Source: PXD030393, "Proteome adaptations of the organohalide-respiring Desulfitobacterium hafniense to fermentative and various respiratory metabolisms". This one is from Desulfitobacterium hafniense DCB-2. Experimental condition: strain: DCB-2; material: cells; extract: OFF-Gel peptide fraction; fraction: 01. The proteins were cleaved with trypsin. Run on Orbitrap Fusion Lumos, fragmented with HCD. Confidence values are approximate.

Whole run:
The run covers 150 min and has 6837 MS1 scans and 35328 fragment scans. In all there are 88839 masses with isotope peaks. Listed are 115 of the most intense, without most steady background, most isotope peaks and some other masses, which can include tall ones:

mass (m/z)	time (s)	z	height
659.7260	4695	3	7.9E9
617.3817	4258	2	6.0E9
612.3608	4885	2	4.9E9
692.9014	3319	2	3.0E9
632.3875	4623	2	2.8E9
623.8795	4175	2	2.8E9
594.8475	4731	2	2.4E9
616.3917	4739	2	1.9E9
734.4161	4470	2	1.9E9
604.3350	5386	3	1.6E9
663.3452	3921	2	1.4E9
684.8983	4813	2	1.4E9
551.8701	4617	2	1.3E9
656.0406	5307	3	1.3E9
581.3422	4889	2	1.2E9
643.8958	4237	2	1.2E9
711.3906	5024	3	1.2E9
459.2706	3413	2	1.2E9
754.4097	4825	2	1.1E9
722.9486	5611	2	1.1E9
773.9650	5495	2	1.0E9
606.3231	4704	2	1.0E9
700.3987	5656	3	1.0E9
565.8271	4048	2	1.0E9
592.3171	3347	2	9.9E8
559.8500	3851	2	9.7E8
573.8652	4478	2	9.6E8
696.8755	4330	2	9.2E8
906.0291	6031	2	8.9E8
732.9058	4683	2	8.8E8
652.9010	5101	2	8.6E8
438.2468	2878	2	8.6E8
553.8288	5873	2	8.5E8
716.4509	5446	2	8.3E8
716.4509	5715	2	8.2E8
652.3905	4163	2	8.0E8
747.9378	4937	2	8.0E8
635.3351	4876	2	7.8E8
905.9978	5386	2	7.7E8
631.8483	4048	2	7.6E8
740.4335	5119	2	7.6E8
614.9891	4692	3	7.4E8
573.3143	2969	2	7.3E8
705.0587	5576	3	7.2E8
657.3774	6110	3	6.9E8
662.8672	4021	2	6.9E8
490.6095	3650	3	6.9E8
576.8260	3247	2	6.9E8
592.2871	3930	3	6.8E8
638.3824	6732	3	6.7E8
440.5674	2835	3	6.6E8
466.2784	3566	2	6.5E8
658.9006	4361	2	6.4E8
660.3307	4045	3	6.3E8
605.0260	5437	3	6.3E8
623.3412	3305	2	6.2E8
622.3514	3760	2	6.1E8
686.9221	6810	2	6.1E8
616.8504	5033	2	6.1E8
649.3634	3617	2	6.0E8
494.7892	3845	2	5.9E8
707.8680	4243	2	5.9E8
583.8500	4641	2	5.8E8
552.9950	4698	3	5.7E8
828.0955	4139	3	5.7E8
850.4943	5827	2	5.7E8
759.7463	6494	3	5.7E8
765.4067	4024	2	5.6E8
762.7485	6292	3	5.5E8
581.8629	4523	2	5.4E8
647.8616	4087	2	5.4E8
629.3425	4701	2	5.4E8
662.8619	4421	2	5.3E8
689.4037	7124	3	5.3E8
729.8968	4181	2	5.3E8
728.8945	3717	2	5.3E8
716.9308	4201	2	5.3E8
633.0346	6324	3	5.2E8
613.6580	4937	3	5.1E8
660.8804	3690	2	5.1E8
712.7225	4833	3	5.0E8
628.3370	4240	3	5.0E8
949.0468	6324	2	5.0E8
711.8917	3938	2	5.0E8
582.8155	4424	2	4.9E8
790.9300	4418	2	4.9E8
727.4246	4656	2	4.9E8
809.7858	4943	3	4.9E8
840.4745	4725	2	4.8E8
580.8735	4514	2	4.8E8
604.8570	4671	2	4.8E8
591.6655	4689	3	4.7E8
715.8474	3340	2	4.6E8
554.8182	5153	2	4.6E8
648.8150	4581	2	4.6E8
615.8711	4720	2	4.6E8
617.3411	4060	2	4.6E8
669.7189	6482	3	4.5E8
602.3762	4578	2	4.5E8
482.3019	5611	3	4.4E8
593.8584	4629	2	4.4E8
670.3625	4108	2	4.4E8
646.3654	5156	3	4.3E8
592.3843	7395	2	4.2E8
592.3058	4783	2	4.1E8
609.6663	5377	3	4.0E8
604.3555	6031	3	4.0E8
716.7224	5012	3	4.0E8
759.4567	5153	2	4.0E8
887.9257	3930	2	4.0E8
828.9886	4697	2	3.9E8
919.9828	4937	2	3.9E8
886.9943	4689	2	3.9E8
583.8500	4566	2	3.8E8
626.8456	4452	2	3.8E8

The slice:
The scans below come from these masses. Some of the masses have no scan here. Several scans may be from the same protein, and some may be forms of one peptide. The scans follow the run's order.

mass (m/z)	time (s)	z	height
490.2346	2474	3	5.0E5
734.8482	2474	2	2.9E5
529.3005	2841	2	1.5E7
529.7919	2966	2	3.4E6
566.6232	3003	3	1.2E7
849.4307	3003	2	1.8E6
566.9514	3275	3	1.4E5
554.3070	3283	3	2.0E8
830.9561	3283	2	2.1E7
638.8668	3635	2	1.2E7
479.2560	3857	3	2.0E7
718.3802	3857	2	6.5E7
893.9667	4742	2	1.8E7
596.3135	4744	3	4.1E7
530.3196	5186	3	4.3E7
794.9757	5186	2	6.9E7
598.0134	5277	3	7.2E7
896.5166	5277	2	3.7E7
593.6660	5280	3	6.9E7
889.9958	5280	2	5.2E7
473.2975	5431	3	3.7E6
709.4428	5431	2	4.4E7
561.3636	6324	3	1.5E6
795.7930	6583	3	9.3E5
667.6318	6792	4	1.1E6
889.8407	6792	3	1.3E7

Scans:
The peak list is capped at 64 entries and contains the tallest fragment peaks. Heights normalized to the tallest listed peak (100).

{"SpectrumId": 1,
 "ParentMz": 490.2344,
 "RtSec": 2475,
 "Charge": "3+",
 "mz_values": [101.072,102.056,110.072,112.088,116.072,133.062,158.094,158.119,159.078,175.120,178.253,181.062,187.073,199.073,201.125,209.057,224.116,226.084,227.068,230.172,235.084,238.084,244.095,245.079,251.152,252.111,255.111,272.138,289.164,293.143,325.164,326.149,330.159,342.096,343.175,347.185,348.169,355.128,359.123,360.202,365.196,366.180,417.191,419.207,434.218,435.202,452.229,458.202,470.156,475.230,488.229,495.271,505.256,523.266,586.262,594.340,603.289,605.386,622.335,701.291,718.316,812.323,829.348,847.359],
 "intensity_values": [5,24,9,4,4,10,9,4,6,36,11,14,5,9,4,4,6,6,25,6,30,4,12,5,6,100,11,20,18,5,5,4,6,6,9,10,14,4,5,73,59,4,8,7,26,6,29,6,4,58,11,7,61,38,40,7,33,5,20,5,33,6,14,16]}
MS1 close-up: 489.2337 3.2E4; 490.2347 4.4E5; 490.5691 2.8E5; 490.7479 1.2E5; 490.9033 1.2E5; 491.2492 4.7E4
Interpretation: NHLSAVEDQDANR (confidence 99%)
Source protein: Translation initiation factor IF-2 (infB, Q24UI6)
Peaks accounted for:
- Imm-Q, 101.072
- Imm-E, 102.056
- Imm-H, 110.072
- Imm-R-NH3, 112.088
- y1-NH3, 158.094
- internal SA, 159.078
- y1, 175.120
- internal DA, 187.073
- internal LS, 201.125
- a2, 224.116
- internal ED-H2O, 227.068
- b2-NH3, 235.084
- internal DQ, 244.095
- internal ED, 245.079
- internal HL, 251.152
- b2, 252.111
- y2-NH3, 272.138
- y2, 289.164
- y5-H2O²⁺, 293.143
- y3-NH3, 343.175
- b3-H2O, 347.185
- b3-NH3, 348.169
- internal DQD, 359.123
- y3, 360.202
- b3, 365.196
- b4-H2O, 434.218
- b4-NH3, 435.202
- b4, 452.229
- y4-NH3, 458.202
- y4, 475.230
- a5, 495.271
- b5-H2O, 505.256
- b5, 523.266
- y5-NH3, 586.262
- a6, 594.340
- y5, 603.289
- b6, 622.335
- y6-NH3, 701.291
- y6, 718.316
- y7-H2O, 829.348
- y7, 847.359

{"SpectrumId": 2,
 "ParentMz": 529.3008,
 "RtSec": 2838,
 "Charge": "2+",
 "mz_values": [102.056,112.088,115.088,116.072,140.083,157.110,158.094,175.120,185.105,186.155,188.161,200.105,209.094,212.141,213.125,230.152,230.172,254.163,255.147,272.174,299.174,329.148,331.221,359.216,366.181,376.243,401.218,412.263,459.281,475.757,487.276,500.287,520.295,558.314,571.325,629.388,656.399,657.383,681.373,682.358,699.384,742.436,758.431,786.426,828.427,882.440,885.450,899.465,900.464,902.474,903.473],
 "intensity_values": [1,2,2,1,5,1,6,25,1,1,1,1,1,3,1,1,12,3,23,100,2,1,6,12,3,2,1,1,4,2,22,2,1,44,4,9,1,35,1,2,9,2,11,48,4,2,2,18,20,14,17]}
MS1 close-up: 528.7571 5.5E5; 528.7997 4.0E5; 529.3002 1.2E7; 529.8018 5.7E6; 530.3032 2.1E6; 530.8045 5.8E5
Interpretation: (tmt)-EQAVEPR (confidence 99%)
Source protein: Translation initiation factor IF-2 (infB, Q24UI6)
Peaks accounted for:
- Imm-E, 102.056
- Imm-R-NH3, 112.088
- y1-H2O, 157.110
- y1-NH3, 158.094
- y1, 175.120
- internal QA, 200.105
- cleaved tag, 230.172
- y2-H2O, 254.163
- y2-NH3, 255.147
- y2, 272.174
- internal QAV, 299.174
- a1, 331.221
- b1, 359.216
- y3, 401.218
- a2, 459.281
- b2, 487.276
- y4, 500.287
- precursor-H2O²⁺, 520.295
- b3, 558.314
- y5, 571.325
- a4, 629.388
- b4, 657.383
- y6-H2O, 681.373
- y6-NH3, 682.358
- y6, 699.384
- a5, 758.431
- b5, 786.426

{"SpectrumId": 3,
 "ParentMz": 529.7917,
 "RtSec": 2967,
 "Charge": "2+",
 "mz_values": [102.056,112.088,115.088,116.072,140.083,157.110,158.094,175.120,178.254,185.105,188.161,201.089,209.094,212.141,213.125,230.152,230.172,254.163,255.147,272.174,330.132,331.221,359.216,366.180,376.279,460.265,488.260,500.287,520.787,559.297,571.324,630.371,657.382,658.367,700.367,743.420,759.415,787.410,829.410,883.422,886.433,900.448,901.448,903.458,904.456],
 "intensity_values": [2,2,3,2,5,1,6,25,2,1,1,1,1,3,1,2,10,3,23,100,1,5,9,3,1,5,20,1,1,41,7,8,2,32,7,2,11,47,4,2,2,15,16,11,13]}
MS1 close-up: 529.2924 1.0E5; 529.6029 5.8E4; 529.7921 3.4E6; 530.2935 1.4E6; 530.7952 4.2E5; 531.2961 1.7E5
Relative to scan 2, the neutral mass is about 0.98 Da heavier. Shared peaks include that scan's b1, y1, y2, y4 and y5. Shifted by that mass: scan 2's b2 to 488.260, b3 to 559.297, b4 to 658.367, b5 to 787.410, y6 to 700.367.
Interpretation: (tmt)-EQ(deam)AVEPR (confidence 99%)
Source protein: Translation initiation factor IF-2 (infB, Q24UI6)
Peaks accounted for:
- Imm-E, 102.056
- Imm-R-NH3, 112.088
- y1-H2O, 157.110
- y1-NH3, 158.094
- y1, 175.120
- internal Q(deam)A, 201.089
- cleaved tag, 230.172
- y2-H2O, 254.163
- y2-NH3, 255.147
- y2, 272.174
- a1, 331.221
- b1, 359.216
- a2, 460.265
- b2, 488.260
- y4, 500.287
- precursor-H2O²⁺, 520.787
- b3, 559.297
- y5, 571.324
- a4, 630.371
- b4, 658.367
- y6, 700.367
- a5, 759.415
- b5, 787.410

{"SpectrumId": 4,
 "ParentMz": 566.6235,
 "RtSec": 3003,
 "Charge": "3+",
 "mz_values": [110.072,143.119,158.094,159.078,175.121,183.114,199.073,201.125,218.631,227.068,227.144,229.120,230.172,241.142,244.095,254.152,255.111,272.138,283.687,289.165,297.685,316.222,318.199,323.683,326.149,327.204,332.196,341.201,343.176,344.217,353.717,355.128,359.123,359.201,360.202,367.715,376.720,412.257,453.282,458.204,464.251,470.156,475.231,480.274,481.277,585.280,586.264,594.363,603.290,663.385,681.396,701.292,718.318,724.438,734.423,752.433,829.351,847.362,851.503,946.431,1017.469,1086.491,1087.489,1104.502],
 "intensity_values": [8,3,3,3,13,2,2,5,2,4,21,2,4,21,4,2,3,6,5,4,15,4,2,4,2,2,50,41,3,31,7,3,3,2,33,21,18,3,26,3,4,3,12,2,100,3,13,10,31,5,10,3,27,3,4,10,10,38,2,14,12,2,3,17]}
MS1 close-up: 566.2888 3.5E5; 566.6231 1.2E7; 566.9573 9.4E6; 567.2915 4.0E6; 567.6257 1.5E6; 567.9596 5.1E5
Against scan 1, the neutral mass is about 229.17 Da heavier. The peaks in common include scan 1's y1, y2, y3, y4, y5, y6 and y7. Shifted by that mass: that scan's b2 to 481.277, b3 to 594.363, b4 to 681.396, b5 to 752.433, b6 to 851.503.
Interpretation: (tmt)-NHLSAVEDQDANR (confidence 99%)
Source protein: Translation initiation factor IF-2 (infB, Q24UI6)
Peaks accounted for:
- Imm-H, 110.072
- y1-NH3, 158.094
- internal SA, 159.078
- y1, 175.121
- internal LS-H2O, 183.114
- internal LS, 201.125
- internal VE, 229.120
- cleaved tag, 230.172
- b2²⁺, 241.142
- internal DQ, 244.095
- y2-NH3, 272.138
- y2, 289.165
- b3²⁺, 297.685
- a1, 316.222
- b4-H2O²⁺, 332.196
- b4²⁺, 341.201
- y3-NH3, 343.176
- b1, 344.217
- internal DQD, 359.123
- y3, 360.202
- b5-H2O²⁺, 367.715
- b5²⁺, 376.720
- a2, 453.282
- y4-NH3, 458.204
- b2-NH3, 464.251
- y4, 475.231
- b2, 481.277
- y5-H2O, 585.280
- y5-NH3, 586.264
- b3, 594.363
- y5, 603.290
- b4-H2O, 663.385
- b4, 681.396
- y6-NH3, 701.292
- y6, 718.318
- a5, 724.438
- b5-H2O, 734.423
- b5, 752.433
- y7-H2O, 829.351
- y7, 847.362
- b6, 851.503
- y8, 946.431
- y9, 1017.469
- y10-H2O, 1086.491
- y10-H2O 13C, 1087.489
- y10, 1104.502

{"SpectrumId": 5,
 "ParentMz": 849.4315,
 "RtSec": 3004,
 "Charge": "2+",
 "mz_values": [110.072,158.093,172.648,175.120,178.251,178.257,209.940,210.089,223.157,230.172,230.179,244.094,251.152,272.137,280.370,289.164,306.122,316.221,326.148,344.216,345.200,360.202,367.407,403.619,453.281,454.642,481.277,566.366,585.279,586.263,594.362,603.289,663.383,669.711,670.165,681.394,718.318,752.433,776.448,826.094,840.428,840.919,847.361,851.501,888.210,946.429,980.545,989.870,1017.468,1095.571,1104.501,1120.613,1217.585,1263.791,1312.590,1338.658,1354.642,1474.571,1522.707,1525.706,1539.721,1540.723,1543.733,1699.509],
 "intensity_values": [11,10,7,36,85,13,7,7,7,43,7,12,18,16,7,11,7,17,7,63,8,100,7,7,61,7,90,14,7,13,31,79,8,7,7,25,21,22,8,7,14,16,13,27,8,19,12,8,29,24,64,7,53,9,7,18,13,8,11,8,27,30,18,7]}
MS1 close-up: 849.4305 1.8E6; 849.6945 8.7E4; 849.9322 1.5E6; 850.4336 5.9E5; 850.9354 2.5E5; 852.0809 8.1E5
Same neutral mass as scan 4, at another charge and at about the same time. Shared peaks include scan 4's y2, y3, y5, y6, y7, y8, y9 and y10.
Interpretation: (tmt)-NHLSAVEDQDANR (confidence 99%)
Source protein: Translation initiation factor IF-2 (infB, Q24UI6)
Peaks accounted for:
- Imm-H, 110.072
- y1-NH3, 158.093
- y1, 175.120
- internal HL-CO, 223.157
- cleaved tag, 230.172
- internal DQ, 244.094
- internal HL, 251.152
- y2-NH3, 272.137
- y2, 289.164
- a1, 316.221
- b1, 344.216
- y3, 360.202
- a2, 453.281
- b2, 481.277
- a3, 566.366
- y5-H2O, 585.279
- y5-NH3, 586.263
- b3, 594.362
- y5, 603.289
- b4-H2O, 663.383
- b4, 681.394
- y6, 718.318
- b5, 752.433
- precursor-H2O²⁺, 840.428
- precursor-NH3²⁺, 840.919
- y7, 847.361
- b6, 851.501
- y8, 946.429
- b7, 980.545
- y9, 1017.468
- b8, 1095.571
- y10, 1104.501
- y11, 1217.585
- b10, 1338.658
- y12, 1354.642

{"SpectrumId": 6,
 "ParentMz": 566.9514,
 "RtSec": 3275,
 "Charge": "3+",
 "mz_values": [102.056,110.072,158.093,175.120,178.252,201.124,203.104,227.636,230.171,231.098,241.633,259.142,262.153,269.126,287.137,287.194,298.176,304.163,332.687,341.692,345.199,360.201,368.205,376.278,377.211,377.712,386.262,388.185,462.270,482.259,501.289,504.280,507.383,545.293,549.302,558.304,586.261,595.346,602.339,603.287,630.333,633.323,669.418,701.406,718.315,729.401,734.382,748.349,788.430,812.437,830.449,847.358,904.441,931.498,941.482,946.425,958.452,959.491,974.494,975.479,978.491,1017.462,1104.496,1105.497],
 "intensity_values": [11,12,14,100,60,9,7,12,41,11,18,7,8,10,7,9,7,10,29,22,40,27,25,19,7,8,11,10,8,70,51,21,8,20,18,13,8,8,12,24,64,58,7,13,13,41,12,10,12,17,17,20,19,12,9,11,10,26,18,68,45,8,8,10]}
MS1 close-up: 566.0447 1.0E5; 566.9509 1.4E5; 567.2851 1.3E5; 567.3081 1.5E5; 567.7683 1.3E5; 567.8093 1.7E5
Compared with scan 4, this peptide measures about 0.98 Da heavier. Shared peaks include scan 4's y1, y3, y5, y6, y7, y8, y9 and y10. Moved by the same mass, divided by the ion's charge: that scan's b1 to 345.199, b2 to 482.259, b2²⁺ to 241.633, b3 to 595.346, b3²⁺ to 298.176.
Interpretation: (tmt)-N(deam)HLSAVEDQDANR (confidence 99%)
Source protein: Translation initiation factor IF-2 (infB, Q24UI6)
Peaks accounted for:
- Imm-E, 102.056
- Imm-H, 110.072
- y1-NH3, 158.093
- y1, 175.120
- cleaved tag, 230.171
- b2²⁺, 241.633
- b3²⁺, 298.176
- b4-H2O²⁺, 332.687
- b4²⁺, 341.692
- b1, 345.199
- y3, 360.201
- b5-H2O²⁺, 368.205
- b5²⁺, 377.211
- b2, 482.259
- y5-NH3, 586.261
- b3, 595.346
- y5, 603.287
- y6, 718.315
- y7, 847.358
- y8, 946.425
- y9, 1017.462
- y10, 1104.496
- y10 13C, 1105.497

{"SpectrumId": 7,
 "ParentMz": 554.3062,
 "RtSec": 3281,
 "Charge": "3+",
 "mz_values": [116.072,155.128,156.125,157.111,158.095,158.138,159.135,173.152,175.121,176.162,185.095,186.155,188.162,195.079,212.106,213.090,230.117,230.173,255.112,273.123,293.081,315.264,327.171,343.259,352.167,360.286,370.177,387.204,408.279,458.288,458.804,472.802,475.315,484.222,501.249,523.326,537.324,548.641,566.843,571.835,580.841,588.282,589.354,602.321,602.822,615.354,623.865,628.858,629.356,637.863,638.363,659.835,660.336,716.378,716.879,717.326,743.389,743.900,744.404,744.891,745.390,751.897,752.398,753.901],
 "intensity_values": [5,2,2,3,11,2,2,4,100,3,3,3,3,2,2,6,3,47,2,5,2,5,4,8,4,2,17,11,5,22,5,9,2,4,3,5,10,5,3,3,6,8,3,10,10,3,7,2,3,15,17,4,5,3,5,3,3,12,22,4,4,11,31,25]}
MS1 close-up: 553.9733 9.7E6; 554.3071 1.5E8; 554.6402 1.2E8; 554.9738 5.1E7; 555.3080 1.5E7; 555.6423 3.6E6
Interpretation: (tmt)-IDK(tmt)EESNPDR (confidence 99%)
Source protein: Translation initiation factor IF-2 (infB, Q24UI6)
Peaks accounted for:
- y1-H2O, 157.111
- y1-NH3, 158.095
- y1, 175.121
- internal PD-CO, 185.095
- internal NP, 212.106
- internal PD, 213.090
- cleaved tag, 230.173
- y2-NH3, 273.123
- a1, 315.264
- b1, 343.259
- y3-NH3, 370.177
- y3, 387.204
- b3²⁺, 408.279
- b2, 458.288
- b4²⁺, 472.802
- y4-NH3, 484.222
- y4, 501.249
- b5²⁺, 537.324
- b6-H2O²⁺, 571.835
- b6²⁺, 580.841
- y5, 588.282
- y8²⁺, 602.321
- y8²⁺ 13C, 602.822
- b7-H2O²⁺, 628.858
- b7-NH3²⁺, 629.356
- b7²⁺, 637.863
- b7²⁺ 13C, 638.363
- y9²⁺, 659.835
- y9²⁺ 13C, 660.336
- y6, 717.326
- b9²⁺, 743.900

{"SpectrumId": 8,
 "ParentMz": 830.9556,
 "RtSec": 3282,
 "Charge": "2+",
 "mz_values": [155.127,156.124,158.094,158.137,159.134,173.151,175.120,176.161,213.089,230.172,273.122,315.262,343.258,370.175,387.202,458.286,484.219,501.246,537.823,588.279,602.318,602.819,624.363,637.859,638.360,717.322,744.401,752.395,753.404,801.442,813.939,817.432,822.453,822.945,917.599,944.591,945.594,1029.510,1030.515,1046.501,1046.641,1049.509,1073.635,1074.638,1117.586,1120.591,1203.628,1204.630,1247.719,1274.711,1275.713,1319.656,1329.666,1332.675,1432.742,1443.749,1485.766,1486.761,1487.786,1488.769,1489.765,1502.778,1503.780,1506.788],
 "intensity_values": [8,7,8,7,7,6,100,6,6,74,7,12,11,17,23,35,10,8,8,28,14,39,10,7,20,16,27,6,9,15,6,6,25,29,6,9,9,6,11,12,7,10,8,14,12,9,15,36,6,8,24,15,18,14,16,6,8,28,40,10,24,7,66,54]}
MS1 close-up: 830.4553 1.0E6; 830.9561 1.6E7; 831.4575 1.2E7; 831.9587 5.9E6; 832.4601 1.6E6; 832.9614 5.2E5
The same neutral mass as scan 7, at another charge and at about the same time. Recurring here: scan 7's b2, b7²⁺, y1, y3, y4, y5, y6 and y8²⁺.
Interpretation: (tmt)-IDK(tmt)EESNPDR (confidence 99%)
Source protein: Translation initiation factor IF-2 (infB, Q24UI6)
Peaks accounted for:
- y1-NH3, 158.094
- y1, 175.120
- cleaved tag, 230.172
- y2-NH3, 273.122
- a1, 315.262
- b1, 343.258
- y3-NH3, 370.175
- y3, 387.202
- b2, 458.286
- y4-NH3, 484.219
- y4, 501.246
- y5, 588.279
- y8²⁺, 602.318
- b7²⁺, 637.859
- y6, 717.322
- b4, 944.591
- b4 13C, 945.594
- b5, 1073.635
- y8, 1203.628
- b7, 1274.711

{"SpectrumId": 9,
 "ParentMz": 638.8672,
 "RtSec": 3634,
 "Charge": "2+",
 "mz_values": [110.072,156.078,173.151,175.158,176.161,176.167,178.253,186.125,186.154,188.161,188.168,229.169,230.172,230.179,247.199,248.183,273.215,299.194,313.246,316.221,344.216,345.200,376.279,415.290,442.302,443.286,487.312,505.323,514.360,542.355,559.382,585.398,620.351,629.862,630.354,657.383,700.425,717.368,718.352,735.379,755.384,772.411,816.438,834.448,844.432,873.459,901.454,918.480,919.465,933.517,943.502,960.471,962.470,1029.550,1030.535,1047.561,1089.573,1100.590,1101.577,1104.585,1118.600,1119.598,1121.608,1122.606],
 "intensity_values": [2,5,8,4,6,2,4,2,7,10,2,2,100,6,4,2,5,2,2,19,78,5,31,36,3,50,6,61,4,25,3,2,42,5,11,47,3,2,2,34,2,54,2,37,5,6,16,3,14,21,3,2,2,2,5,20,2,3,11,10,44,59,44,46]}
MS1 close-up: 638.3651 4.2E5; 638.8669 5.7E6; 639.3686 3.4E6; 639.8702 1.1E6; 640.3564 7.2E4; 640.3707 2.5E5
Interpretation: (tmt)-NVVDDEK(tmt) (confidence 99%)
Source protein: Translation initiation factor IF-2 (infB, Q24UI6)
Peaks accounted for:
- cleaved tag, 230.172
- a1, 316.221
- b1, 344.216
- y1, 376.279
- a2, 415.290
- b2, 443.286
- y2-H2O, 487.312
- y2, 505.323
- a3, 514.360
- b3, 542.355
- y3, 620.351
- precursor-H2O²⁺, 629.862
- precursor-NH3²⁺, 630.354
- b4, 657.383
- y4-H2O, 717.368
- y4-NH3, 718.352
- y4, 735.379
- b5-NH3, 755.384
- b5, 772.411
- y5-H2O, 816.438
- y5, 834.448
- a6, 873.459
- b6, 901.454
- y6, 933.517

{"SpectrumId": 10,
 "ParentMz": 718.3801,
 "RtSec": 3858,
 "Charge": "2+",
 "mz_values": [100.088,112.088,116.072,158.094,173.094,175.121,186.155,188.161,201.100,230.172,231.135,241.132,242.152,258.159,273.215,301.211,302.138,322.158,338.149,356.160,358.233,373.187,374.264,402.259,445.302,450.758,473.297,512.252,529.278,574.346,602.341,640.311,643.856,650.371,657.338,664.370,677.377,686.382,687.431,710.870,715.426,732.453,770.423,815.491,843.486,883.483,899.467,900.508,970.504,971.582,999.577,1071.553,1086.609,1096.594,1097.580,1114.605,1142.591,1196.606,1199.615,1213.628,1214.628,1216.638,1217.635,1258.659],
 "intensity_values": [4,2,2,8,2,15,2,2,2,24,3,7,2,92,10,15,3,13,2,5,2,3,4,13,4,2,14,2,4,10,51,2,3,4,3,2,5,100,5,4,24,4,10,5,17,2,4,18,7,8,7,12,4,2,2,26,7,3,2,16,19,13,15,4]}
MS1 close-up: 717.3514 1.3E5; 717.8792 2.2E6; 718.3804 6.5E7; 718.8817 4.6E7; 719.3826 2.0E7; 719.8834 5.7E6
Interpretation: (tmt)-ATAELQGVDM(ox)R (confidence 99%)
Source protein: Translation initiation factor IF-2 (infB, Q24UI6)
Peaks accounted for:
- Imm-R-NH3, 112.088
- y1-NH3, 158.094
- y1, 175.121
- cleaved tag, 230.172
- y2-CH4SO, 258.159
- a1, 273.215
- b1, 301.211
- internal TAE, 302.138
- y2, 322.158
- y3-CH4SO, 373.187
- a2, 374.264
- b2, 402.259
- a3, 445.302
- b3, 473.297
- y5-CH4SO, 529.278
- a4, 574.346
- b4, 602.341
- y6-CH4SO, 657.338
- precursor-CH4SO²⁺, 686.382
- a5, 687.431
- b5, 715.426
- y7-CH4SO, 770.423
- a6, 815.491
- b6, 843.486
- b7-NH3, 883.483
- y8-CH4SO, 899.467
- b7, 900.508
- y9-CH4SO, 970.504
- a8, 971.582
- b8, 999.577
- y10-CH4SO, 1071.553
- a9, 1086.609
- b9-H2O, 1096.594
- b9-NH3, 1097.580
- b9, 1114.605

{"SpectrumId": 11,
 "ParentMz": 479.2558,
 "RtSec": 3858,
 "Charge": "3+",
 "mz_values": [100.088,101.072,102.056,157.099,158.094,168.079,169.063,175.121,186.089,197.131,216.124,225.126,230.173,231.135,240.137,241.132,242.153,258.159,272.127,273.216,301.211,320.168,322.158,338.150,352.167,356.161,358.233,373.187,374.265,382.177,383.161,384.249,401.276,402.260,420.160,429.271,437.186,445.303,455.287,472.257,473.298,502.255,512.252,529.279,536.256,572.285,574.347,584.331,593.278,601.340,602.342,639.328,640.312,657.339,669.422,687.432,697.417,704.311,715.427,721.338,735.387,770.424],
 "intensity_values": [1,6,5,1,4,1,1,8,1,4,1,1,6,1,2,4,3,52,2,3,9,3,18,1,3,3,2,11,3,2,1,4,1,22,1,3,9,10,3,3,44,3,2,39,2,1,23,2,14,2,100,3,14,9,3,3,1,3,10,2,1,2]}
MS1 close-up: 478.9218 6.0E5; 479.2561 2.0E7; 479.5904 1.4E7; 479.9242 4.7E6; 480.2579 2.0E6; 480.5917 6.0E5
The same neutral mass as scan 10, at another charge and at about the same time. The peaks in common include scan 10's b1, b2, b3, b4, b5, y1 and y2.
Interpretation: (tmt)-ATAELQGVDM(ox)R (confidence 99%)
Source protein: Translation initiation factor IF-2 (infB, Q24UI6)
Peaks accounted for:
- Imm-Q, 101.072
- Imm-E, 102.056
- internal GV, 157.099
- y1-NH3, 158.094
- y1, 175.121
- internal QG, 186.089
- cleaved tag, 230.173
- internal LQ, 242.153
- y2-CH4SO, 258.159
- internal GVD, 272.127
- a1, 273.216
- b1, 301.211
- y2, 322.158
- y6-H2O²⁺, 352.167
- y3-CH4SO, 373.187
- a2, 374.265
- b2-H2O, 384.249
- b2, 402.260
- y3-NH3, 420.160
- y3, 437.186
- a3, 445.303
- b3-H2O, 455.287
- y4-CH4SO, 472.257
- b3, 473.298
- y5-CH4SO, 529.279
- y4, 536.256
- a4, 574.347
- b4-H2O, 584.331
- y5, 593.278
- b4, 602.342
- y6-CH4SO, 657.339
- a5, 687.432
- b5-H2O, 697.417
- y6-NH3, 704.311
- b5, 715.427
- y6, 721.338
- y7-CH4SO, 770.424

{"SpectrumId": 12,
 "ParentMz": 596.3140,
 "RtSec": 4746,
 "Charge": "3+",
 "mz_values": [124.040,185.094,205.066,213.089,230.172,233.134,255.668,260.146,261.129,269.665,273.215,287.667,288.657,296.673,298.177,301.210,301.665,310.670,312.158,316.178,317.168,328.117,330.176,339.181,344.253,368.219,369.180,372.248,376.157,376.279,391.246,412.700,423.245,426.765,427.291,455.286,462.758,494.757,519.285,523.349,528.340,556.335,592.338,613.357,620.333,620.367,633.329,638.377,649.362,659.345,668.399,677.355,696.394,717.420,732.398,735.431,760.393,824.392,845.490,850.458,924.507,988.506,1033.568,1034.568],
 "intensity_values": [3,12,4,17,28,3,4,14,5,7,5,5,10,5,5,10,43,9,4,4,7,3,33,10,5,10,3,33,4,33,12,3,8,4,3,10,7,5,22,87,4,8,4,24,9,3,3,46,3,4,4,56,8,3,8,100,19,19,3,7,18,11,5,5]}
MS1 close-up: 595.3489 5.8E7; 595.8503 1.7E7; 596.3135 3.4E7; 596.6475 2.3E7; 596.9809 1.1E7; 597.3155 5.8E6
Interpretation: (tmt)-AAM(ox)TGM(ox)LDPDFK(tmt) (confidence 99%)
Source protein: Translation initiation factor IF-2 (infB, Q24UI6)
Peaks accounted for:
- internal DP-CO, 185.094
- internal GM(ox), 205.066
- internal DP, 213.089
- cleaved tag, 230.172
- internal M(ox)L-CO, 233.134
- internal M(ox)L, 261.129
- a1, 273.215
- b1, 301.210
- internal DPD, 328.117
- a2, 344.253
- y4²⁺, 368.219
- b2, 372.248
- internal M(ox)LD, 376.157
- y1, 376.279
- b3-CH4SO, 455.286
- b3, 519.285
- y2, 523.349
- b4-CH4SO, 556.335
- a4, 592.338
- b5-CH4SO, 613.357
- b4, 620.333
- y3-H2O, 620.367
- y3, 638.377
- a5, 649.362
- b5-H2O, 659.345
- b5, 677.355
- y4-H2O, 717.420
- y4, 735.431
- b6-CH4SO, 760.393
- b6, 824.392
- y5, 850.458
- b8-CH4SO, 988.506

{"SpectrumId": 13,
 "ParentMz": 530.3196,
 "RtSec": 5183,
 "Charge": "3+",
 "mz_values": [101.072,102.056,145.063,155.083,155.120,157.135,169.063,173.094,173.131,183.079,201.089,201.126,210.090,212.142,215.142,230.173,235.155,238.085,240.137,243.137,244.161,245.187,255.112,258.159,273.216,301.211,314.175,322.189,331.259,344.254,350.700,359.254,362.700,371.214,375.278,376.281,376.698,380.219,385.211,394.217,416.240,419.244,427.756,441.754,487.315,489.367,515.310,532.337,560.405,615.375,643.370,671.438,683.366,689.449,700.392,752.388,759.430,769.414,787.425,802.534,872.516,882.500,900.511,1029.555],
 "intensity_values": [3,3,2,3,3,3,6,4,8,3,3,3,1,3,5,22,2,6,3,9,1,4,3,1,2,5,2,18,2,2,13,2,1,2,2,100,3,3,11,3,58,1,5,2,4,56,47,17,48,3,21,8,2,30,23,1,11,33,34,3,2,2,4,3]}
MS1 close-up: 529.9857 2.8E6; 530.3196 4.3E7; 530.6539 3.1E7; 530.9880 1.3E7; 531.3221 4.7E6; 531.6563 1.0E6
Interpretation: (tmt)-ADVQGSIEALK(tmt) (confidence 99%)
Source protein: Translation initiation factor IF-2 (infB, Q24UI6)
Peaks accounted for:
- Imm-Q, 101.072
- Imm-E, 102.056
- internal GS, 145.063
- internal EA-CO, 173.094
- internal SI-CO, 173.131
- internal EA-H2O, 183.079
- internal EA, 201.089
- internal SI, 201.126
- internal IE-CO, 215.142
- cleaved tag, 230.173
- internal IE, 243.137
- y2²⁺, 245.187
- a1, 273.216
- b1, 301.211
- internal IEA, 314.175
- y1-NH3, 359.254
- y1, 376.281
- b2, 416.240
- a3, 487.315
- y2, 489.367
- b3, 515.310
- y3, 560.405
- a4, 615.375
- b4, 643.370
- y4-H2O, 671.438
- b5-NH3, 683.366
- y4, 689.449
- b5, 700.392
- a6, 759.430
- b6-H2O, 769.414
- b6, 787.425
- y5, 802.534
- a7, 872.516
- b7-H2O, 882.500
- b7, 900.511
- b8, 1029.555

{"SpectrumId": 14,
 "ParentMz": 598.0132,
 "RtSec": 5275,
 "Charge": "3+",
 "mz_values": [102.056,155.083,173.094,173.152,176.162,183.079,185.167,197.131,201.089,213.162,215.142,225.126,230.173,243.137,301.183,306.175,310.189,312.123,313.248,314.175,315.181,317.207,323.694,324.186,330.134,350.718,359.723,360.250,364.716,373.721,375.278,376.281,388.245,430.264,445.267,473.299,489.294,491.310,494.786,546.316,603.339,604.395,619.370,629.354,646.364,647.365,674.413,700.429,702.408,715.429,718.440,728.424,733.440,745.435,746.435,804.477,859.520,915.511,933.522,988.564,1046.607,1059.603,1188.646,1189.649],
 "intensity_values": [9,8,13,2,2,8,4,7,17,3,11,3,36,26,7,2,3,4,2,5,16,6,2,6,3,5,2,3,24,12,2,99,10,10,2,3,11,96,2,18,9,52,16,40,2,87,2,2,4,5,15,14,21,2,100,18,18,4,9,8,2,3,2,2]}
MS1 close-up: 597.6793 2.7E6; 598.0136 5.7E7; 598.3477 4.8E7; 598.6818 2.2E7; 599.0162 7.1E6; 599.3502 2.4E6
Interpretation: (tmt)-SATGTVIEAELDK(tmt) (confidence 99%)
Source protein: Translation initiation factor IF-2 (infB, Q24UI6)
Peaks accounted for:
- Imm-E, 102.056
- internal AT-H2O, 155.083
- internal AT, 173.094
- internal EA-H2O, 183.079
- internal VI-CO, 185.167
- internal EA, 201.089
- internal VI, 213.162
- internal IE-CO, 215.142
- internal IE-H2O, 225.126
- cleaved tag, 230.173
- internal IE, 243.137
- internal EAE-H2O, 312.123
- internal IEA, 314.175
- b1, 317.207
- internal EAE, 330.134
- a2, 360.250
- y1, 376.281
- b2, 388.245
- y2-H2O, 473.299
- b3, 489.294
- y2, 491.310
- b4, 546.316
- y3, 604.395
- a5, 619.370
- b5-H2O, 629.354
- b5, 647.365
- y4-H2O, 715.429
- a6, 718.440
- b6-H2O, 728.424
- y4, 733.440
- b6, 746.435
- y5, 804.477
- b7, 859.520
- y6-H2O, 915.511
- y6, 933.522
- b8, 988.564
- y7, 1046.607
- b9, 1059.603
- b10, 1188.646
- b10 13C, 1189.649

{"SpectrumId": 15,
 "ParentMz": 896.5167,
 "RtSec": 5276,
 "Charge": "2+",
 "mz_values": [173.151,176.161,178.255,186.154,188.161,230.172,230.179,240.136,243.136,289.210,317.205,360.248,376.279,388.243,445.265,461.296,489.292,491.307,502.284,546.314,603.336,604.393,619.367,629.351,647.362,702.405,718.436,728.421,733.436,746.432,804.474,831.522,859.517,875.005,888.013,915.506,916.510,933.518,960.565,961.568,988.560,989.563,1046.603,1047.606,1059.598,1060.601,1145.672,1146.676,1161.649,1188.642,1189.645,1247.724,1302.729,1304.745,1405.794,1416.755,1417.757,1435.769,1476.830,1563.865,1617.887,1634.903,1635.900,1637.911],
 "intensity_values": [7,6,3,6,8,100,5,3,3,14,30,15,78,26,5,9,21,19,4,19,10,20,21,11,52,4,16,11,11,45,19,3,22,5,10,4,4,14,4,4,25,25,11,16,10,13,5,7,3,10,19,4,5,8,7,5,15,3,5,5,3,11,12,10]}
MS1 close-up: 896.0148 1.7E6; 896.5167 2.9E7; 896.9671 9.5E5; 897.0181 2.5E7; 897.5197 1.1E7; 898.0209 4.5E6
The same neutral mass as scan 14, at another charge and at about the same time. Shared peaks include scan 14's b10, y1, y2, y3, y4, y5, y6 and y7.
Interpretation: (tmt)-SATGTVIEAELDK(tmt) (confidence 99%)
Source protein: Translation initiation factor IF-2 (infB, Q24UI6)
Peaks accounted for:
- cleaved tag, 230.172
- internal IE, 243.136
- a1, 289.210
- b1, 317.205
- a2, 360.248
- y1, 376.279
- b2, 388.243
- a3, 461.296
- b3, 489.292
- y2, 491.307
- b4, 546.314
- y3, 604.393
- a5, 619.367
- b5-H2O, 629.351
- b5, 647.362
- a6, 718.436
- b6-H2O, 728.421
- y4, 733.436
- b6, 746.432
- y5, 804.474
- a7, 831.522
- b7, 859.517
- y6-H2O, 915.506
- y6-H2O 13C, 916.510
- y6, 933.518
- a8, 960.565
- a8 13C, 961.568
- b8, 988.560
- b8 13C, 989.563
- y7, 1046.603
- b9, 1059.598
- b9 13C, 1060.601
- y8, 1145.672
- b10, 1188.642
- b12, 1416.755

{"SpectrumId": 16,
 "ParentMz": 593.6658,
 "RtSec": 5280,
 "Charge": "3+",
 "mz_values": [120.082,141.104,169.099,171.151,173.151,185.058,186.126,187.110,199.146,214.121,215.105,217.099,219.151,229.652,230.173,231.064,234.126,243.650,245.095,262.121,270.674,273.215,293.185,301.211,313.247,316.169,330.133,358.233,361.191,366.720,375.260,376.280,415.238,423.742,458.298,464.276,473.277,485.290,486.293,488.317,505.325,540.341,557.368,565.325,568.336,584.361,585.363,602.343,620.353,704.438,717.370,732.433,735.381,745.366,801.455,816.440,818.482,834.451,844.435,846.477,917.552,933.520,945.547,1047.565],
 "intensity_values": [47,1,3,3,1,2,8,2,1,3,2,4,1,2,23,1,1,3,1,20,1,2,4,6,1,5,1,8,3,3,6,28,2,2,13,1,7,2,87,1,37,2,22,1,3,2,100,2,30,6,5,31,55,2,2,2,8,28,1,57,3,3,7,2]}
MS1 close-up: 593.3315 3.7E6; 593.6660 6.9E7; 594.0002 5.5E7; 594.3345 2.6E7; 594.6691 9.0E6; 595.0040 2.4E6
Relative to scan 9, the neutral mass is about 502.26 Da heavier. Recurring here: that scan's y1, y2, y3, y4, y5 and y6. Moved by the same mass: that scan's b1 to 846.477 (b6 here), b2 to 945.547 (b7 here).
Interpretation: (tmt)-AGQVFNVVDDEK(tmt) (confidence 99%)
Source protein: Translation initiation factor IF-2 (infB, Q24UI6)
Peaks accounted for:
- Imm-F, 120.082
- internal VV-CO, 171.151
- internal NV-CO, 186.126
- internal VD-CO, 187.110
- internal VV, 199.146
- internal NV, 214.121
- internal VD, 215.105
- cleaved tag, 230.173
- internal DD, 231.064
- internal FN-CO, 234.126
- internal FN, 262.121
- a1, 273.215
- b1, 301.211
- internal VDD, 330.133
- b2, 358.233
- internal VFN, 361.191
- y1, 376.280
- a3, 458.298
- b3, 486.293
- y2, 505.325
- a4, 557.368
- b4-NH3, 568.336
- b4, 585.363
- y3-H2O, 602.343
- y3, 620.353
- a5, 704.438
- y4-H2O, 717.370
- b5, 732.433
- y4, 735.381
- y5-H2O, 816.440
- a6, 818.482
- y5, 834.451
- b6, 846.477
- a7, 917.552
- y6, 933.520
- b7, 945.547
- y7, 1047.565

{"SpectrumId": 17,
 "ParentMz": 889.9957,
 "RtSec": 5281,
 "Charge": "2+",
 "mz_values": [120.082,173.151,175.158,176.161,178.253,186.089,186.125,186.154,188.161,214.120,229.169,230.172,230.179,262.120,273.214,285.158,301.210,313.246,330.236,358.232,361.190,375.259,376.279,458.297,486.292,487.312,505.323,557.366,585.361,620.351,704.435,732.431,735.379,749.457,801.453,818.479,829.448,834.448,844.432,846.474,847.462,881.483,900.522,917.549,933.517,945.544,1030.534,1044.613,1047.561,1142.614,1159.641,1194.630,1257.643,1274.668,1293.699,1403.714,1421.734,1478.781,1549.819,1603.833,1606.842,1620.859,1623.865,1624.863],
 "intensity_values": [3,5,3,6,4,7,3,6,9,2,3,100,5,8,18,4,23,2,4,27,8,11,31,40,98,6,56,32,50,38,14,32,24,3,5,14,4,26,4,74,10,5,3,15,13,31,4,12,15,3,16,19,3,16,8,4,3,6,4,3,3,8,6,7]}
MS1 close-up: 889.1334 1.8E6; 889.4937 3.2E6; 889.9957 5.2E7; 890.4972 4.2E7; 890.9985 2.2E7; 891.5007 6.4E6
Same neutral mass as scan 16, in a different charge state and at about the same time. The peaks in common include scan 16's b7, y1, y2, y3, y4, y5, y6 and y7.
Interpretation: (tmt)-AGQVFNVVDDEK(tmt) (confidence 99%)
Source protein: Translation initiation factor IF-2 (infB, Q24UI6)
Peaks accounted for:
- Imm-F, 120.082
- internal GQ, 186.089
- internal NV-CO, 186.125
- internal NV, 214.120
- cleaved tag, 230.172
- internal FN, 262.120
- a1, 273.214
- internal GQV, 285.158
- b1, 301.210
- a2, 330.236
- b2, 358.232
- internal VFN, 361.190
- y1, 376.279
- a3, 458.297
- b3, 486.292
- y2-H2O, 487.312
- y2, 505.323
- a4, 557.366
- b4, 585.361
- y3, 620.351
- a5, 704.435
- b5, 732.431
- y4, 735.379
- a6, 818.479
- b6-NH3, 829.448
- y5, 834.448
- b6, 846.474
- precursor-NH3²⁺, 881.483
- a7, 917.549
- y6, 933.517
- b7, 945.544
- y7-NH3, 1030.534
- b8, 1044.613
- y7, 1047.561
- b9-NH3, 1142.614
- b9, 1159.641
- y8, 1194.630
- b10-NH3, 1257.643
- b10, 1274.668
- y9, 1293.699
- b11, 1403.714
- y11, 1478.781

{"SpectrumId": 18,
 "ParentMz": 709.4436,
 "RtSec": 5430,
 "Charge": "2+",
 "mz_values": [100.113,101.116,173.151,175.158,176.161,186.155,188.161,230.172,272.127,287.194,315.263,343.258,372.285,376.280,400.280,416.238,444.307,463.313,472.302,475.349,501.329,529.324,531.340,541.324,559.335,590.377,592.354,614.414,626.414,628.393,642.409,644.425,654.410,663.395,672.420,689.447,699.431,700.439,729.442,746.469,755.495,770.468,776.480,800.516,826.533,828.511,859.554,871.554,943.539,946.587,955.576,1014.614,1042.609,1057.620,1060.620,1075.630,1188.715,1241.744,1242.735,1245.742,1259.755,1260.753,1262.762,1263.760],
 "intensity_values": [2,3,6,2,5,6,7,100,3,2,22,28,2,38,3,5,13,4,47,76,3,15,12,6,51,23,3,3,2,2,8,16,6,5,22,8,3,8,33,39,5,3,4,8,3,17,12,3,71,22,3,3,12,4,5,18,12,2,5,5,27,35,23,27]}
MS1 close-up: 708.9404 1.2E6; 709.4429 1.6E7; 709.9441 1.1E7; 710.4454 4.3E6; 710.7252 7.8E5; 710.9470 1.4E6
Interpretation: (tmt)-LESIGVDVK(tmt) (confidence 99%)
Source protein: Translation initiation factor IF-2 (infB, Q24UI6)
Peaks accounted for:
- cleaved tag, 230.172
- internal GVD, 272.127
- a1, 315.263
- b1, 343.258
- y1, 376.280
- a2, 444.307
- b2, 472.302
- y2, 475.349
- a3, 531.340
- b3-H2O, 541.324
- b3, 559.335
- y3, 590.377
- a4, 644.425
- b4-H2O, 654.410
- b4, 672.420
- y4, 689.447
- precursor-H2O²⁺, 700.439
- b5, 729.442
- y5, 746.469
- a6, 800.516
- b6, 828.511
- y6, 859.554
- b7, 943.539
- y7, 946.587
- a8, 1014.614
- b8, 1042.609
- y8-H2O, 1057.620
- y8, 1075.630

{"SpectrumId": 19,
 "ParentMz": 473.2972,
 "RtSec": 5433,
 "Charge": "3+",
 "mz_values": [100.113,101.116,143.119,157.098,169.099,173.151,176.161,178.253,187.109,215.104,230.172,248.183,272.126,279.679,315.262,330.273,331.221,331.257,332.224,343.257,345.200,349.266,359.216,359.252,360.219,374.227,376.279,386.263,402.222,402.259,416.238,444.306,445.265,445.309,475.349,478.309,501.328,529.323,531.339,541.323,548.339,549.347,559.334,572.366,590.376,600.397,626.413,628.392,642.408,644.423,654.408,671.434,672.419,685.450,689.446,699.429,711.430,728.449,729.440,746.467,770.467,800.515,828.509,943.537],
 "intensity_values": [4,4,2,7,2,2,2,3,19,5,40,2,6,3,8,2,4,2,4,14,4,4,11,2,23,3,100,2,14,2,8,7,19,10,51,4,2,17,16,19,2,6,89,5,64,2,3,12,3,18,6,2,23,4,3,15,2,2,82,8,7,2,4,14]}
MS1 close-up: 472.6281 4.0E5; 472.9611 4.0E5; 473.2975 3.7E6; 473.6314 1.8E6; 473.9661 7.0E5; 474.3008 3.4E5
The same neutral mass as scan 18, in a different charge state and at about the same time. Recurring here: scan 18's b5, b6, b7, y1, y2, y3, y4 and y5.
Interpretation: (tmt)-LESIGVDVK(tmt) (confidence 99%)
Source protein: Translation initiation factor IF-2 (infB, Q24UI6)
Peaks accounted for:
- internal GV, 157.098
- internal VD-CO, 187.109
- internal VD, 215.104
- cleaved tag, 230.172
- internal GVD, 272.126
- a1, 315.262
- b1, 343.257
- y8³⁺, 359.216
- y1-NH3, 359.252
- y1, 376.279
- a2, 444.306
- y2, 475.349
- a3, 531.339
- b3-H2O, 541.323
- b3, 559.334
- y3-H2O, 572.366
- y3, 590.376
- a4, 644.423
- b4-H2O, 654.408
- y4-H2O, 671.434
- b4, 672.419
- y4, 689.446
- b5-H2O, 711.430
- b5, 729.440
- y5, 746.467
- a6, 800.515
- b6, 828.509
- b7, 943.537

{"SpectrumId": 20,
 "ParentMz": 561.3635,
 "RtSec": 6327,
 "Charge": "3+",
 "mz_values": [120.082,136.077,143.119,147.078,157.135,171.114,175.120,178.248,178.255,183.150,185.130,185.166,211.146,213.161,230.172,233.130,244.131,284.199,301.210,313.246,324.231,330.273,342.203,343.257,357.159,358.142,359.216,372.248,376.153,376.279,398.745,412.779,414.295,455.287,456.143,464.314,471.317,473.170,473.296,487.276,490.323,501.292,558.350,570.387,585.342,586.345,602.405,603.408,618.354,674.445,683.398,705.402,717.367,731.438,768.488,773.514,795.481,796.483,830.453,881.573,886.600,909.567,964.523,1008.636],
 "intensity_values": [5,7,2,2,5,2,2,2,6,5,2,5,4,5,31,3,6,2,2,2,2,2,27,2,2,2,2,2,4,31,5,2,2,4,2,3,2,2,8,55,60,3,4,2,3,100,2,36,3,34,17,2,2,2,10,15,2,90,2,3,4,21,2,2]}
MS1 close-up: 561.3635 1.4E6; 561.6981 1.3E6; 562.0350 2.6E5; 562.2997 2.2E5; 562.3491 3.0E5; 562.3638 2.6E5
Interpretation: (tmt)-AADVPIIVAINK(tmt) (confidence 99%)
Source protein: Translation initiation factor IF-2 (infB, Q24UI6)
Peaks accounted for:
- internal VA-CO, 143.119
- internal AI-CO, 157.135
- internal VA, 171.114
- internal PI-CO, 183.150
- internal AI, 185.130
- internal IV-CO, 185.166
- internal PI, 211.146
- internal IV, 213.161
- cleaved tag, 230.172
- internal IVA, 284.199
- b1, 301.210
- internal PII, 324.231
- b2, 372.248
- y1, 376.279
- y2-NH3, 473.296
- b3, 487.276
- y2, 490.323
- a4, 558.350
- b4, 586.345
- y3, 603.408
- y4, 674.445
- b5, 683.398
- a6, 768.488
- y5, 773.514
- b6, 796.483
- a7, 881.573
- y6, 886.600
- b7, 909.567
- b8, 1008.636

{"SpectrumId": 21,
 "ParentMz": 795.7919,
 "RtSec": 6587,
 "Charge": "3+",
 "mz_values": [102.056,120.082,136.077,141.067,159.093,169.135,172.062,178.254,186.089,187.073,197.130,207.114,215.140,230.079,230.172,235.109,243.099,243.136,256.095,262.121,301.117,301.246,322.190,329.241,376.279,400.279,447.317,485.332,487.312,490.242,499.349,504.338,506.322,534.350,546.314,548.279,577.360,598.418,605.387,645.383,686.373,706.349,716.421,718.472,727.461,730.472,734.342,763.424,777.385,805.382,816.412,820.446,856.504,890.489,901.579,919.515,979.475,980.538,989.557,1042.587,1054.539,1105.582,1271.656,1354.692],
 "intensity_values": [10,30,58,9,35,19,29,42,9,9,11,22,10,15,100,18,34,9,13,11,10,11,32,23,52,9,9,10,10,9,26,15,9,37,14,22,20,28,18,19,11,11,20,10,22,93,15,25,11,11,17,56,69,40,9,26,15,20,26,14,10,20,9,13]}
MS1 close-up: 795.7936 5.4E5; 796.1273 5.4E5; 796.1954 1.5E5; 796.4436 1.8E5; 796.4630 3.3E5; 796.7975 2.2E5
Interpretation: (tmt)-GLVVEEWGGDTIAVPVSAK(tmt) (confidence 99%)
Source protein: Translation initiation factor IF-2 (infB, Q24UI6)
Peaks accounted for:
- Imm-E, 102.056
- Imm-W, 159.093
- internal GGD, 230.079
- cleaved tag, 230.172
- y1, 376.279
- b2, 400.279
- y2, 447.317
- b3, 499.349
- y3, 534.350
- b4, 598.418
- b5, 727.461
- y5, 730.472
- b6, 856.504
- b7, 1042.587
- b10, 1271.656
- b11-H2O, 1354.692

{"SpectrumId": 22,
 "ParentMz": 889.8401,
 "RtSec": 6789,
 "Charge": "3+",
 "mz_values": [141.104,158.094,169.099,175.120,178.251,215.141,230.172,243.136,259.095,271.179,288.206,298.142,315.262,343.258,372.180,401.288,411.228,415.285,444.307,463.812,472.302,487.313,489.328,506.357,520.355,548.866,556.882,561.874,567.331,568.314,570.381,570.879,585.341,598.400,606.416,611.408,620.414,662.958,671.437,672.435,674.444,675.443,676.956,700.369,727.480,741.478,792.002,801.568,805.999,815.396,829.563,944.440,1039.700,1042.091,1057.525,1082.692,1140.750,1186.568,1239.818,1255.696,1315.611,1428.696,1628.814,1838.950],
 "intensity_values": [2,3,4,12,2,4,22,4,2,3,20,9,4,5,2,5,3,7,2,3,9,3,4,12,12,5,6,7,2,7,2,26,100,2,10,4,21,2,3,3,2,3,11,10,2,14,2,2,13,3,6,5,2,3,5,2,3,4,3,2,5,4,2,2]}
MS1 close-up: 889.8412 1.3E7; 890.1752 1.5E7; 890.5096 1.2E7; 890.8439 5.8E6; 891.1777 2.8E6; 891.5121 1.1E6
Interpretation: (tmt)-IEK(tmt)PITVIEEIEDDPAELR (confidence 99%)
Source protein: Translation initiation factor IF-2 (infB, Q24UI6)
Peaks accounted for:
- internal PA-CO, 141.104
- y1-NH3, 158.094
- internal PA, 169.099
- y1, 175.120
- internal IT, 215.141
- cleaved tag, 230.172
- internal IE, 243.136
- internal EE, 259.095
- y2-NH3, 271.179
- y2, 288.206
- internal PAE, 298.142
- a1, 315.262
- b1, 343.258
- internal IEE, 372.180
- internal PAEL, 411.228
- b3²⁺, 415.285
- a2, 444.307
- b4²⁺, 463.812
- b2, 472.302
- internal EK(tmt), 487.313
- b5²⁺, 520.355
- b6-H2O²⁺, 561.874
- y5-H2O, 567.331
- y5-NH3, 568.314
- b6²⁺, 570.879
- y5, 585.341
- b7-H2O²⁺, 611.408
- b7²⁺, 620.414
- b8²⁺, 676.956
- y6, 700.369
- b9²⁺, 741.478
- a3, 801.568
- b10²⁺, 805.999
- y7, 815.396
- b3, 829.563
- y8, 944.440
- b5, 1039.700
- b14²⁺, 1042.091
- y9, 1057.525
- b6, 1140.750
- y10, 1186.568
- b7, 1239.818
- y11, 1315.611
- y12, 1428.696
- y14, 1628.814
- y16, 1838.950

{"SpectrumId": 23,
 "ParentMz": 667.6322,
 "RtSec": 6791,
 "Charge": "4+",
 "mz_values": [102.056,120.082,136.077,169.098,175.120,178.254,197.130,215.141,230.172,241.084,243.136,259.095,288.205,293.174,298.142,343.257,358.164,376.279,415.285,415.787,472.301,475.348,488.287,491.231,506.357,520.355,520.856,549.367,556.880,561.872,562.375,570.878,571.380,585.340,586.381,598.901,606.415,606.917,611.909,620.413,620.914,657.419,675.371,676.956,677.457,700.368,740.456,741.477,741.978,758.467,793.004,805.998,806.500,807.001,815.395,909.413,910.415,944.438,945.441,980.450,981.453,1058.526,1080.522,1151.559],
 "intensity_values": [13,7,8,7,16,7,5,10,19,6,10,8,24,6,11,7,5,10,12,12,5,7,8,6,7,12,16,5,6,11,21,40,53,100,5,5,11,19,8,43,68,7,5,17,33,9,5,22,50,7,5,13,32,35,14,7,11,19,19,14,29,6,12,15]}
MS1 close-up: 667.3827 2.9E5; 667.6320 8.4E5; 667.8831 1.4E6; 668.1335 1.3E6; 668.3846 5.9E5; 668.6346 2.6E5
Same neutral mass as scan 22, at another charge and at about the same time. Recurring here: scan 22's b9²⁺, b10²⁺, y1, y2, y5, y6, y7 and y8.
Interpretation: (tmt)-IEK(tmt)PITVIEEIEDDPAELR (confidence 99%)
Source protein: Translation initiation factor IF-2 (infB, Q24UI6)
Peaks accounted for:
- Imm-E, 102.056
- y1, 175.120
- cleaved tag, 230.172
- y2, 288.205
- y5²⁺, 293.174
- internal PAE, 298.142
- b1, 343.257
- internal IED, 358.164
- b3²⁺, 415.285
- b3²⁺ 13C, 415.787
- b2, 472.301
- y4, 488.287
- b5²⁺, 520.355
- b6-H2O²⁺, 561.872
- b6²⁺, 570.878
- b6²⁺ 13C, 571.380
- y5, 585.340
- b7²⁺, 620.413
- b8²⁺, 676.956
- y6, 700.368
- b9²⁺, 741.477
- b10²⁺, 805.998
- y7, 815.395
- y8, 944.438
- y8 13C, 945.441

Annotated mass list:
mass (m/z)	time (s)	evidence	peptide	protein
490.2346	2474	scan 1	NHLSAVEDQDANR	infB
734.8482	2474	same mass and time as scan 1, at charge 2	NHLSAVEDQDANR	infB
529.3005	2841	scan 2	(tmt)-EQAVEPR	infB
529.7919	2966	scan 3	(tmt)-EQ(deam)AVEPR	infB
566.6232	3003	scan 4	(tmt)-NHLSAVEDQDANR	infB
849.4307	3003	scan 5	(tmt)-NHLSAVEDQDANR	infB
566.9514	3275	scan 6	(tmt)-N(deam)HLSAVEDQDANR	infB
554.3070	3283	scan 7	(tmt)-IDK(tmt)EESNPDR	infB
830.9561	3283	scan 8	(tmt)-IDK(tmt)EESNPDR	infB
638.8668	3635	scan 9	(tmt)-NVVDDEK(tmt)	infB
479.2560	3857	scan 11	(tmt)-ATAELQGVDM(ox)R	infB
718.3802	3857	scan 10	(tmt)-ATAELQGVDM(ox)R	infB
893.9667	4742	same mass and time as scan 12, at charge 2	(tmt)-AAM(ox)TGM(ox)LDPDFK(tmt)	infB
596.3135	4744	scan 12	(tmt)-AAM(ox)TGM(ox)LDPDFK(tmt)	infB
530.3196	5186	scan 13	(tmt)-ADVQGSIEALK(tmt)	infB
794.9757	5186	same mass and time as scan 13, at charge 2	(tmt)-ADVQGSIEALK(tmt)	infB
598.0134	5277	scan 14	(tmt)-SATGTVIEAELDK(tmt)	infB
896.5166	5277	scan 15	(tmt)-SATGTVIEAELDK(tmt)	infB
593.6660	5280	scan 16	(tmt)-AGQVFNVVDDEK(tmt)	infB
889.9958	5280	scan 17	(tmt)-AGQVFNVVDDEK(tmt)	infB
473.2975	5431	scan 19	(tmt)-LESIGVDVK(tmt)	infB
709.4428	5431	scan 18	(tmt)-LESIGVDVK(tmt)	infB
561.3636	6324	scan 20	(tmt)-AADVPIIVAINK(tmt)	infB
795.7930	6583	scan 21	(tmt)-GLVVEEWGGDTIAVPVSAK(tmt)	infB
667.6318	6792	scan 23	(tmt)-IEK(tmt)PITVIEEIEDDPAELR	infB
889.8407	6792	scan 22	(tmt)-IEK(tmt)PITVIEEIEDDPAELR	infB

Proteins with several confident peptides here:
- Scans 1, 2, 3, 4, 5, 6, 7, 8, 9, 10, 11, 12, 13, 14, 15, 16, 17, 18, 19, 20, 21, 22 and 23: 13 peptides of Translation initiation factor IF-2 (infB, Q24UI6). These scans cover residues 23-44, 56-62, 452-470, 570-591, 600-618, 646-658, 719-730, 777-787, 838-848 and 862-873 of its 971 residues.